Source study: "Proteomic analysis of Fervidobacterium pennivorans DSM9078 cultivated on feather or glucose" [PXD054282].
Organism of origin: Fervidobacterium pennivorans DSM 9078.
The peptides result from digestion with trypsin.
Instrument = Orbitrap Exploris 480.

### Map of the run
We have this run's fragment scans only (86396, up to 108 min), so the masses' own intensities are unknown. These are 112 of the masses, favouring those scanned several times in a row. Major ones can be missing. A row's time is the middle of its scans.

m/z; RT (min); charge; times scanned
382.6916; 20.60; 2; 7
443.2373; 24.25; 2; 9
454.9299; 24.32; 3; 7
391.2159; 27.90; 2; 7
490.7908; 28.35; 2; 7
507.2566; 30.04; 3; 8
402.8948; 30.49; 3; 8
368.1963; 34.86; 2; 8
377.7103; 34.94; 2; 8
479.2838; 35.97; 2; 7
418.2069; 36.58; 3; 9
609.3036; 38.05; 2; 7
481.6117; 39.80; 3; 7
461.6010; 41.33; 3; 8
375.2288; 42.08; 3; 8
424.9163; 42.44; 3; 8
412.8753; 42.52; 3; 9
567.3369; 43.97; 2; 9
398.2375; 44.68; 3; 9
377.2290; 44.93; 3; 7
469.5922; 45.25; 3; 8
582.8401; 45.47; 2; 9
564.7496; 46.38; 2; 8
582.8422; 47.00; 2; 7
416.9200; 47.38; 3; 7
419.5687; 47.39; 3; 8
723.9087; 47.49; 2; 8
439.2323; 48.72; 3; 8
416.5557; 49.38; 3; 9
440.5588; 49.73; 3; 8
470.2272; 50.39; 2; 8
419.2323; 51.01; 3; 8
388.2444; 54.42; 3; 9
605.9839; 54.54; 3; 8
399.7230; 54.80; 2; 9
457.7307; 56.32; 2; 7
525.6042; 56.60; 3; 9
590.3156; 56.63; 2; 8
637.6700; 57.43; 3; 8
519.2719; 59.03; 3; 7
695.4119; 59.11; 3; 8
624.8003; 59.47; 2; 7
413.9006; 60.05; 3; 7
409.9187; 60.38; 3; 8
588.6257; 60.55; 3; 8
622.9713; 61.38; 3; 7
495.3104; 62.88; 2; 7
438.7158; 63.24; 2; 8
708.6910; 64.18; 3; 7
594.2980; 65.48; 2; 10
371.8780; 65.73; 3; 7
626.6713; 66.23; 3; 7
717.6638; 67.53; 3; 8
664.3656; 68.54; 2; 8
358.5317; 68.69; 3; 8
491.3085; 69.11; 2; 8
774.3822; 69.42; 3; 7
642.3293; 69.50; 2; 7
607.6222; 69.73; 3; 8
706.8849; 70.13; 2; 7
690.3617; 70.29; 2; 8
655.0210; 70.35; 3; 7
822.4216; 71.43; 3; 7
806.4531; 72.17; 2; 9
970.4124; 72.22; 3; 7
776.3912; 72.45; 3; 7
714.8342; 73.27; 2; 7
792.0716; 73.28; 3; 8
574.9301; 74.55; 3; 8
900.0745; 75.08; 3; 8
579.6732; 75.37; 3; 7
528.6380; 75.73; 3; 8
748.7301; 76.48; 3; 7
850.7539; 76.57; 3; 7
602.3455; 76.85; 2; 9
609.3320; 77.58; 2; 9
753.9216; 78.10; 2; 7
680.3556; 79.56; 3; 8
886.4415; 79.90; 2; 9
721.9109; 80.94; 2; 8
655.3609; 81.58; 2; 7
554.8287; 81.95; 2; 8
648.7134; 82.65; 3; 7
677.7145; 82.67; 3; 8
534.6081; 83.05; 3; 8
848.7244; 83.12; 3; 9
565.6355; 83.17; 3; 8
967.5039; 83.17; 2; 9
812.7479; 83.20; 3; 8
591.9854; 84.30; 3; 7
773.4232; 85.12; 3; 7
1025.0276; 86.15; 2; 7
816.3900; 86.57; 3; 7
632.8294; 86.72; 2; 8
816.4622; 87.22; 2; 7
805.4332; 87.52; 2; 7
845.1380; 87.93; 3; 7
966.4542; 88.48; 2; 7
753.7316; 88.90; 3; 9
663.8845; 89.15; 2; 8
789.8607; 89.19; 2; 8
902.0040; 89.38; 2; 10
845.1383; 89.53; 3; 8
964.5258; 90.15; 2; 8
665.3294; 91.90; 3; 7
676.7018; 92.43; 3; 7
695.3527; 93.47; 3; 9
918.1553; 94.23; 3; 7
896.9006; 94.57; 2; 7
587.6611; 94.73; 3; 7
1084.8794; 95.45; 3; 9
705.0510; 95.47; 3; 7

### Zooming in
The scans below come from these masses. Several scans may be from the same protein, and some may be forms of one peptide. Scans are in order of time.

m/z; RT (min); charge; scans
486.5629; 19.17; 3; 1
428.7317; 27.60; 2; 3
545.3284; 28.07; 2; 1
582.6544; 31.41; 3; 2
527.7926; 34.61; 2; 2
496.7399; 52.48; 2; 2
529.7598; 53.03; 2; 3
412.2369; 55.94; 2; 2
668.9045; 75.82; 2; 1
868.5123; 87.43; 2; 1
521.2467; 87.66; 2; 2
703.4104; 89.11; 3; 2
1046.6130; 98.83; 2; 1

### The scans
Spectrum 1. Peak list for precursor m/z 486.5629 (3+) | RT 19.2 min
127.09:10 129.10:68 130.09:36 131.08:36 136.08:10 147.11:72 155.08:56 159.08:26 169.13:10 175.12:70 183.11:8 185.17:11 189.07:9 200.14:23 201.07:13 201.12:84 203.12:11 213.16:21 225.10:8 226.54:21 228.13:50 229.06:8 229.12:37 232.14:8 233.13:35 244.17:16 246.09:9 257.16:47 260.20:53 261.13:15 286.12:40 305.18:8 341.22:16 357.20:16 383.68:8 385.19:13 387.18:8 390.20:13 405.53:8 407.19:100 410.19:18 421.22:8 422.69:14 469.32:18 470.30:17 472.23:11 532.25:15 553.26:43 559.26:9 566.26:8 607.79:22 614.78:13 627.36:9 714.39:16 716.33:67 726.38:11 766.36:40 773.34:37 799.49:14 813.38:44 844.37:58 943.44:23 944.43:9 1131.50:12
Marked peaks: 129.10 y1-H2O, 130.09 y1-NH3, 147.11 y1, 200.14 y2-H2O, 201.12 a2, 228.13 internal VAG, 229.12 b2, 286.12 internal PGM, 305.18 y3, 385.19 internal PGMV, 387.18 y7²⁺, 410.19 y12³⁺, 422.69 y8²⁺, 472.23 y9²⁺, 566.26 y11²⁺, 614.78 y12²⁺, 773.34 y7, 844.37 y8, 943.44 y9, 1131.50 y11
Top hit: VEPGMVAGC(cam)NHSAK via the M+1 peak, probability 0.99
From: Uncharacterized protein (Ferpe_1990, H9UEU5)

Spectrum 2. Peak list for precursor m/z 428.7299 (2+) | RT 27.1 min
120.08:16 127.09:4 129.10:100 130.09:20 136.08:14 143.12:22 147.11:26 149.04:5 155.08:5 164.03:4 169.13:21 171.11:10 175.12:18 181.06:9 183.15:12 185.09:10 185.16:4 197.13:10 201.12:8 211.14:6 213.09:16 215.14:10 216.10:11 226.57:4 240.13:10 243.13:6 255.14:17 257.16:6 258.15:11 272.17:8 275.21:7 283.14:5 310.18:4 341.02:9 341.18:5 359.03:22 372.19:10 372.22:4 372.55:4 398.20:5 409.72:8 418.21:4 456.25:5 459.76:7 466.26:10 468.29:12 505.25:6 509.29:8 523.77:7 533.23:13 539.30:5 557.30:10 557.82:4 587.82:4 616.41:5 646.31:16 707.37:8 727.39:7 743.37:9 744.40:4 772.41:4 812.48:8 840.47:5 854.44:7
Marked peaks: 175.12 y1, 183.15 a2, 211.14 b2, 372.19 y6²⁺, 418.21 y3, 533.23 y4, 646.31 y5, 743.37 y6
Top hit: LPLDENR, probability 0.85
From: Uncharacterized protein (Ferpe_0458, H9UAQ4)

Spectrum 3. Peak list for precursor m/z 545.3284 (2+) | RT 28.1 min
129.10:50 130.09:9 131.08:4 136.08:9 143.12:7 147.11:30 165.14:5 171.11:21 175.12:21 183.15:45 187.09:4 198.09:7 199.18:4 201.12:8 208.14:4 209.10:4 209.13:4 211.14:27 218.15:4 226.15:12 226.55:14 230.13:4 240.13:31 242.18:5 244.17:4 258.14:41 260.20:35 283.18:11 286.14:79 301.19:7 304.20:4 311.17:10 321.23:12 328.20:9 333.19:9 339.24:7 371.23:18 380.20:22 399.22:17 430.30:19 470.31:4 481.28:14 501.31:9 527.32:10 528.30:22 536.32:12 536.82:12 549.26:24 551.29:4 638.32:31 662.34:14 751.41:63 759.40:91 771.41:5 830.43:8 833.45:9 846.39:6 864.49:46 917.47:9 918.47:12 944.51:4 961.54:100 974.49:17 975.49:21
Marked peaks: 136.08 Imm-Y, 175.12 y1, 208.14 b2-H2O, 209.13 b2-NH3, 218.15 b4-NH3²⁺, 226.15 b2, 321.23 b3-H2O, 339.24 b3, 481.28 y8²⁺, 536.32 precursor-H2O²⁺, 536.82 precursor-H2O²⁺ 13C, 551.29 y4, 638.32 y5, 751.41 y6, 864.49 y7, 944.51 y8-NH3, 961.54 y8
Top hit: KPIISNVYR, probability 0.90
From: Uncharacterized protein (Ferpe_1990, H9UEU5)

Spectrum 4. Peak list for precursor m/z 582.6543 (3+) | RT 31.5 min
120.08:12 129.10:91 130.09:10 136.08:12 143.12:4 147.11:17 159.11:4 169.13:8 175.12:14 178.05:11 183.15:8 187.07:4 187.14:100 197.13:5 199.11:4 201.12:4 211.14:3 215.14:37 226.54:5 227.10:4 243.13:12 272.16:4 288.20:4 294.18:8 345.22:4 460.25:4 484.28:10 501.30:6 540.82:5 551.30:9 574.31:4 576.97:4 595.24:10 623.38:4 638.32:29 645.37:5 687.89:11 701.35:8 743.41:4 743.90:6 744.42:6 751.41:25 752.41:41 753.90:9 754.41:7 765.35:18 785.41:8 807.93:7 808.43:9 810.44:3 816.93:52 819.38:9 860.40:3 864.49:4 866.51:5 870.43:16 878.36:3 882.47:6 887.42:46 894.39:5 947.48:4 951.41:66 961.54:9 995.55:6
Compared with scan 3, the neutral mass is about 656.30 Da heavier. Shared peaks include scan 3's y1, y4, y5, y6, y7 and y8. Shifted by that mass: that scan's b2 to 882.47 (b7 here), b3 to 995.55 (b8 here).
Marked peaks: 136.08 Imm-Y, 175.12 y1, 215.14 a2, 243.13 b2, 551.30 y4, 623.38 y10²⁺, 638.32 y5, 687.89 y11²⁺, 743.41 y12-H2O²⁺, 743.90 y12-NH3²⁺, 751.41 y6, 752.41 y12²⁺, 785.41 b6, 807.93 y13-H2O²⁺, 808.43 y13-NH3²⁺, 816.93 y13²⁺, 864.49 y7, 882.47 b7, 961.54 y8, 995.55 b8
Top hit: IEEERKPIISNVYR, probability 0.99
From: Uncharacterized protein (Ferpe_1990, H9UEU5)
Probably co-isolated: TIGEGLSM(ox)GER (2+), giving 272.16 b3, 765.35 y7, 894.39 y8, 951.41 y9

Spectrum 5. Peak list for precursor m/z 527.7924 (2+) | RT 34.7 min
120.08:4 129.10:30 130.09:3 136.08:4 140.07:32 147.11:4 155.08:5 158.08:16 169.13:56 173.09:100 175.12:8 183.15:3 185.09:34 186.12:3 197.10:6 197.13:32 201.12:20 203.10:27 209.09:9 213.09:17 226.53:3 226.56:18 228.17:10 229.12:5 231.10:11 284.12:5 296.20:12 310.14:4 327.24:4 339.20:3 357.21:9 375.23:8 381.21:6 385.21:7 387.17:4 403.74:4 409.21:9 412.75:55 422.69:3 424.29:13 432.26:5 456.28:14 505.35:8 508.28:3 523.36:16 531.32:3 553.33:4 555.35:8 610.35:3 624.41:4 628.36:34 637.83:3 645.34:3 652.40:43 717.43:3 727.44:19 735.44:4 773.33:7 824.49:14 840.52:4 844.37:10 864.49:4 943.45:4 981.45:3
Marked peaks: 155.08 y2-H2O, 173.09 y2, 203.10 a2, 213.09 b2-H2O, 231.10 b2, 284.12 y3-H2O, 296.20 internal PVV, 310.14 b3-H2O, 327.24 internal VVK, 339.20 internal KVE-H2O, 357.21 internal KVE, 403.74 y8-H2O²⁺, 409.21 b4-H2O, 412.75 y8²⁺, 424.29 internal PVVK, 456.28 internal VKVE, 508.28 b5-H2O, 523.36 internal PVVKV, 610.35 y6-H2O, 628.36 y6, 652.40 internal PVVKVE, 727.44 y7, 735.44 b7-H2O, 824.49 y8, 864.49 b8-H2O
Top hit: ETPVVKVEPG, probability 0.90
From: Uncharacterized protein (Ferpe_1990, H9UEU5)

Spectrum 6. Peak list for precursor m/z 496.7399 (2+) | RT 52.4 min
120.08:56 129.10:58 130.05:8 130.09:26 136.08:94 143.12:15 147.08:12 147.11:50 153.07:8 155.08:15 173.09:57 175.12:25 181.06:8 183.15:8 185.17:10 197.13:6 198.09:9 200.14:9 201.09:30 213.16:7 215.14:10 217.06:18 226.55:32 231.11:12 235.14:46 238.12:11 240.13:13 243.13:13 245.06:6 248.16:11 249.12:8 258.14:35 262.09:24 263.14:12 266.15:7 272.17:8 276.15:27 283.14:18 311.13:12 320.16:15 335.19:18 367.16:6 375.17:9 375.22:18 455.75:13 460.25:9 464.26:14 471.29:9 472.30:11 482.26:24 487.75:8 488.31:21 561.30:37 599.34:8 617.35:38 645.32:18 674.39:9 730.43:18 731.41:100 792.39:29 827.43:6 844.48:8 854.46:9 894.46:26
Marked peaks: 120.08 Imm-F, 129.10 y1-H2O, 130.09 y1-NH3, 136.08 Imm-Y, 147.11 y1, 173.09 a2, 201.09 b2, 248.16 y2, 320.16 a3, 335.19 y3, 482.26 y4, 645.32 y5, 792.39 y6
Top hit: AEFYFSTK, probability 0.99
From: Uncharacterized protein (Ferpe_0458, H9UAQ4)

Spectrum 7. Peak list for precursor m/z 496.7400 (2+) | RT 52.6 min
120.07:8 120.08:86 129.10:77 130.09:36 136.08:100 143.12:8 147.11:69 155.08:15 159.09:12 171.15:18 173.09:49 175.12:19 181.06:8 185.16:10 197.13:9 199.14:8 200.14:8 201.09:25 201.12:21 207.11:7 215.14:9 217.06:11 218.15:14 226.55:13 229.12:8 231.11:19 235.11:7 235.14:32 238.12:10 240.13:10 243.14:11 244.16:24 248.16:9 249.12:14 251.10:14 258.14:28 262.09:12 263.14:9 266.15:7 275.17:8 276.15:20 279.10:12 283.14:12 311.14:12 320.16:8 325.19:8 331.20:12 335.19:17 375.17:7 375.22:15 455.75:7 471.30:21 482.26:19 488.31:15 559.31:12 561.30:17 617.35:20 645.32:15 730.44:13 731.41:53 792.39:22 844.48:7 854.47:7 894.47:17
The same precursor as scan 6 and at about the same time. Recurring here: scan 6's b2, y1, y2, y3, y4, y5 and y6.
Marked peaks: 120.08 Imm-F, 129.10 y1-H2O, 130.09 y1-NH3, 136.08 Imm-Y, 147.11 y1, 173.09 a2, 201.09 b2, 248.16 y2, 320.16 a3, 335.19 y3, 482.26 y4, 645.32 y5, 792.39 y6
Top hit: AEFYFSTK, probability 0.99
From: Uncharacterized protein (Ferpe_0458, H9UAQ4)

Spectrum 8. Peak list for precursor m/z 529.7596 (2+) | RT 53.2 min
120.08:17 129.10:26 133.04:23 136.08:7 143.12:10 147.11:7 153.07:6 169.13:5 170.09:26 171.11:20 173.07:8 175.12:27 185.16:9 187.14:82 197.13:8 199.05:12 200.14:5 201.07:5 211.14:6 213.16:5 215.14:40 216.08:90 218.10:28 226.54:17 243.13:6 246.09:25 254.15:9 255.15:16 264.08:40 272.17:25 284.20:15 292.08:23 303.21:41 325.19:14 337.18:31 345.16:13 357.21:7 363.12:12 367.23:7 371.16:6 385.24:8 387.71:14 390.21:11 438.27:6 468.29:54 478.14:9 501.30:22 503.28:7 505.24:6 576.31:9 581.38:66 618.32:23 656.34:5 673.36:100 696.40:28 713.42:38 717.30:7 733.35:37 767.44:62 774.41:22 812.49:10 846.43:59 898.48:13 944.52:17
Marked peaks: 133.04 a1, 175.12 y1, 255.15 y2-NH3, 264.08 a2, 292.08 b2, 363.12 b3, 468.29 y4, 478.14 b4, 581.38 y5, 696.40 y6, 767.44 y7, 898.48 y8
Top hit: C(cam)MADLPVPR, probability 0.99
From: Uncharacterized protein (Ferpe_1990, H9UEU5)

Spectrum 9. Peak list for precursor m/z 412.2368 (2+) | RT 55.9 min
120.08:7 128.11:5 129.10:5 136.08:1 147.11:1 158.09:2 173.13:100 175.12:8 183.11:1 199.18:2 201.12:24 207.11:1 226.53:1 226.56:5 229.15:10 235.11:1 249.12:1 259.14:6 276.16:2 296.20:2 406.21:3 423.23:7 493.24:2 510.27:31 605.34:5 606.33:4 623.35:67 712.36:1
Marked peaks: 120.08 Imm-F, 158.09 y1-NH3, 173.13 a2, 175.12 y1, 183.11 b2-H2O, 201.12 b2, 207.11 internal SF-CO, 235.11 internal SF, 249.12 internal FT, 259.14 y2-NH3, 276.16 y2, 296.20 b3-H2O, 406.21 y3-NH3, 423.23 y3, 493.24 y4-NH3, 510.27 y4, 605.34 y5-H2O, 606.33 y5-NH3, 623.35 y5
Top hit: SILSFTR, probability 0.99
From: Uncharacterized protein (Ferpe_1990, H9UEU5)

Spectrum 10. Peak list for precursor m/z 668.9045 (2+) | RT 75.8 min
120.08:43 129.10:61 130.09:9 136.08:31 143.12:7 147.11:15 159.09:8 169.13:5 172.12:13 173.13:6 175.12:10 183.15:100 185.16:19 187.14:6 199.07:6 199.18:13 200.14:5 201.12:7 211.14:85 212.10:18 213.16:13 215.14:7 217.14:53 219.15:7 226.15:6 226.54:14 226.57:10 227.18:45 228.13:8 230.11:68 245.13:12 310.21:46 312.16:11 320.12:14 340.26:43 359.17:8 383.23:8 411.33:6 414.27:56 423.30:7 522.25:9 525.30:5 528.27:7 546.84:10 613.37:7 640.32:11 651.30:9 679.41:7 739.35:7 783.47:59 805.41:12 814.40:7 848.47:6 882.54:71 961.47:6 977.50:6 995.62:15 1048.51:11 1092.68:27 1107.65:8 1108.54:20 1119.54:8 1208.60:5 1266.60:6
Marked peaks: 129.10 y1-H2O, 130.09 y1-NH3, 147.11 y1, 217.14 a2, 245.13 b2, 310.21 internal PIV, 414.27 y4, 423.30 internal IPIV, 525.30 y5-NH3, 546.84 y11²⁺, 613.37 y6, 783.47 y8, 882.54 y9, 995.62 y10, 1092.68 y11
Top hit: MIPIVIGAQPGLK, probability 0.99
From: Uncharacterized protein (Ferpe_1990, H9UEU5)

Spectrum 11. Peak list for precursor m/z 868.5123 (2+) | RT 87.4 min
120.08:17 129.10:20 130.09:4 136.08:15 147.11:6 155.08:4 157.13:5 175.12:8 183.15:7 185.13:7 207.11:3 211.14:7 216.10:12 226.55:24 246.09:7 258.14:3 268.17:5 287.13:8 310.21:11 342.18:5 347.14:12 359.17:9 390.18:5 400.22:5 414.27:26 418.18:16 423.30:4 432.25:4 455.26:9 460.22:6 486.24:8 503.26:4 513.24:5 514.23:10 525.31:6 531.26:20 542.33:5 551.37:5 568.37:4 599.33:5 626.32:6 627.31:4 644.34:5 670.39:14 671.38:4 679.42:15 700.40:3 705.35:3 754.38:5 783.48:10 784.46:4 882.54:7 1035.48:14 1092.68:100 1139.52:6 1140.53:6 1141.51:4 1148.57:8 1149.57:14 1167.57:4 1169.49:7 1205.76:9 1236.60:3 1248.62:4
Relative to scan 10, the neutral mass is about 399.22 Da heavier. The peaks in common include that scan's y1, y4, y8, y9 and y11. Moved by the same mass: that scan's b2 to 644.34 (b6 here).
Marked peaks: 129.10 y1-H2O, 130.09 y1-NH3, 147.11 y1, 155.08 internal PG, 157.13 a2, 183.15 internal IP-CO, 185.13 b2, 211.14 internal IP, 216.10 internal TN, 246.09 internal NM, 268.17 b3-H2O, 287.13 internal ATN, 310.21 internal PIV, 347.14 internal TNM, 359.17 internal NMI, 400.22 b4, 414.27 y4, 418.18 internal ATNM, 423.30 internal IPIV, 460.22 internal TNMI, 503.26 a5, 514.23 b5-NH3, 525.31 y5-NH3, 531.26 b5, 542.33 y5, 627.31 b6-NH3, 644.34 b6, 670.39 y7, 783.48 y8, 882.54 y9, 1092.68 y11, 1205.76 y12
Top hit: IATNMIPIVIGAQPGLK, probability 0.99
From: Uncharacterized protein (Ferpe_1990, H9UEU5)

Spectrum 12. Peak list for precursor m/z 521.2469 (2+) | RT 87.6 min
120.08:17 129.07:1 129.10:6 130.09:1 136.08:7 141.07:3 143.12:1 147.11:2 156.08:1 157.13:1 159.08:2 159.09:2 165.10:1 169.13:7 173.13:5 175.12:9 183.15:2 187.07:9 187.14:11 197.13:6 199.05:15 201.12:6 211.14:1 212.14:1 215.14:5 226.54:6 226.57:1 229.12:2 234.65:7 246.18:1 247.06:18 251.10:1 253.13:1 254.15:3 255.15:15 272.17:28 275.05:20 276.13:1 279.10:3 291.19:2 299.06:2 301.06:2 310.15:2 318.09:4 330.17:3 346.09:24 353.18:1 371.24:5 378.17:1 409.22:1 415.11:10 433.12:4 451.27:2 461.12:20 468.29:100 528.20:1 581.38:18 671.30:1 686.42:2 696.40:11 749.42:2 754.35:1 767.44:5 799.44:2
Against scan 8, this peptide measures about 17.03 Da lighter. Shared peaks include that scan's y1, y4, y5, y6 and y7. Shifted by that mass: that scan's b2 to 275.05, b3 to 346.09, b4 to 461.12.
Marked peaks: 159.08 internal AD-CO, 169.13 internal PV-CO, 175.12 y1, 183.15 internal LP-CO, 187.07 internal AD, 197.13 internal PV, 201.12 internal DL-CO, 211.14 internal LP, 229.12 internal DL, 234.65 y4²⁺, 247.06 a2, 255.15 y2-NH3, 272.17 y2, 275.05 b2, 291.19 y5²⁺, 318.09 a3, 346.09 b3, 371.24 y3, 433.12 a4, 451.27 y4-NH3, 461.12 b4, 468.29 y4, 581.38 y5, 696.40 y6, 749.42 y7-H2O, 767.44 y7
Top hit: C(pyrocam)MADLPVPR, probability 0.75
From: Uncharacterized protein (Ferpe_1990, H9UEU5), if the peptide is right

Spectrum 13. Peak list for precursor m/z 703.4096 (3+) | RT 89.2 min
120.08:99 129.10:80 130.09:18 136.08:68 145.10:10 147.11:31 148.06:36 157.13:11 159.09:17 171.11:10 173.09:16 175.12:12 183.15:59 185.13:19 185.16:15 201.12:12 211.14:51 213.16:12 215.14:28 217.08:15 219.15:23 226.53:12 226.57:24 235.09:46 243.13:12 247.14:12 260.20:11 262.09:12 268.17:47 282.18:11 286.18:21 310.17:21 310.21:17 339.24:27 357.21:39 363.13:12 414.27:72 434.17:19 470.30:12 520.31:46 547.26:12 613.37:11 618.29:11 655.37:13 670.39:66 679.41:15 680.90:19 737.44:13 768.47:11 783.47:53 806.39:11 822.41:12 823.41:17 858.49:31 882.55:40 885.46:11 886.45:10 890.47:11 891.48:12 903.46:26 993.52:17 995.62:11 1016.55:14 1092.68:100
Relative to scan 11, the neutral mass is about 372.20 Da heavier. Recurring here: scan 11's y1, y4, y7, y8, y9 and y11. Moved by the same mass: scan 11's b5 to 903.46 (b9 here), b6 to 1016.55 (b10 here).
Marked peaks: 129.10 y1-H2O, 130.09 y1-NH3, 145.10 a2, 147.11 y1, 173.09 b2, 260.20 y2, 268.17 b3-H2O, 286.18 b3, 310.21 internal PIV, 357.21 b4, 363.13 internal TNM(ox), 414.27 y4, 434.17 internal ATNM(ox), 470.30 b5, 613.37 y6, 670.39 y7, 783.47 y8, 882.55 y9, 885.46 b9-H2O, 903.46 b9, 995.62 y10, 1016.55 b10, 1092.68 y11
Top hit: ATIAIATNM(ox)IPIVIGAQPGLK, probability 0.99
From: Uncharacterized protein (Ferpe_1990, H9UEU5)

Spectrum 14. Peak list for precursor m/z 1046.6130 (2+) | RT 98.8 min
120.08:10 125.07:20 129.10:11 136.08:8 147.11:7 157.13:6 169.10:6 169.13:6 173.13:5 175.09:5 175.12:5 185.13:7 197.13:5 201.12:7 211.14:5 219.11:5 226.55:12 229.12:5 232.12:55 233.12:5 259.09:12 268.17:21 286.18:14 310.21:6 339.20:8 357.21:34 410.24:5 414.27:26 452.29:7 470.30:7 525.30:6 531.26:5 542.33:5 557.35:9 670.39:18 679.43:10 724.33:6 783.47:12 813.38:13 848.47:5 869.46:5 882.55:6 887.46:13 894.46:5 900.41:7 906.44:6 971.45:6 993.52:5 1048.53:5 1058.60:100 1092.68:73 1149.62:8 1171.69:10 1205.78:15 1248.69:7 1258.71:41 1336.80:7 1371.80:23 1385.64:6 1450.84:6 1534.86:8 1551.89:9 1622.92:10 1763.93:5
Relative to scan 13, the neutral mass is about 16.00 Da lighter. Recurring here: scan 13's b3, b4, b5, y1, y4, y7, y8 and y11. Shifted by that mass: that scan's b9 to 887.46.
Marked peaks: 129.10 y1-H2O, 147.11 y1, 268.17 b3-H2O, 286.18 b3, 310.21 internal PIV, 339.20 b4-H2O, 357.21 b4, 414.27 y4, 452.29 b5-H2O, 470.30 b5, 525.30 y5-NH3, 542.33 y5, 670.39 y7, 783.47 y8, 869.46 b9-H2O, 887.46 b9, 1092.68 y11, 1336.80 y13, 1450.84 y14, 1534.86 y15-NH3, 1551.89 y15, 1622.92 y16
Top hit: ATIAIATNMIPIVIGAQPGLK, probability 0.98
From: Uncharacterized protein (Ferpe_1990, H9UEU5)

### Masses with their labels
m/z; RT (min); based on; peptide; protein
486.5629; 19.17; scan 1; VEPGMVAGC(cam)NHSAK via the M+1 peak; Uncharacterized protein (H9UEU5)
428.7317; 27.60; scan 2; LPLDENR; Uncharacterized protein (H9UAQ4)
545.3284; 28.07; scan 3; KPIISNVYR; Uncharacterized protein (H9UEU5)
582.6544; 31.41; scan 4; IEEERKPIISNVYR; Uncharacterized protein (H9UEU5)
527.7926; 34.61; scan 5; ETPVVKVEPG; Uncharacterized protein (H9UEU5)
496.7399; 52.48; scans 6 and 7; AEFYFSTK; Uncharacterized protein (H9UAQ4)
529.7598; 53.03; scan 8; C(cam)MADLPVPR; Uncharacterized protein (H9UEU5)
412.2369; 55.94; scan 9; SILSFTR; Uncharacterized protein (H9UEU5)
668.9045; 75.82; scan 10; MIPIVIGAQPGLK; Uncharacterized protein (H9UEU5)
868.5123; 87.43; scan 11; IATNMIPIVIGAQPGLK; Uncharacterized protein (H9UEU5)
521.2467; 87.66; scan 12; C(pyrocam)MADLPVPR (uncertain); Uncharacterized protein (H9UEU5), if the peptide is right
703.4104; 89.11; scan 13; ATIAIATNM(ox)IPIVIGAQPGLK; Uncharacterized protein (H9UEU5)
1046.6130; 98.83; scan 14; ATIAIATNMIPIVIGAQPGLK; Uncharacterized protein (H9UEU5)

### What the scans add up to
- Scans 1, 3, 4, 5, 8, 9, 10, 11, 13 and 14: 9 peptides of Uncharacterized protein (Ferpe_1990, H9UEU5). These scans cover residues 216-249 and 300-336 of its 336 residues. Scan 12 may belong here too.
- Scans 2, 6 and 7: 2 peptides of Uncharacterized protein (Ferpe_0458, H9UAQ4). These scans cover residues 26-33 and 60-66 of its 216 residues.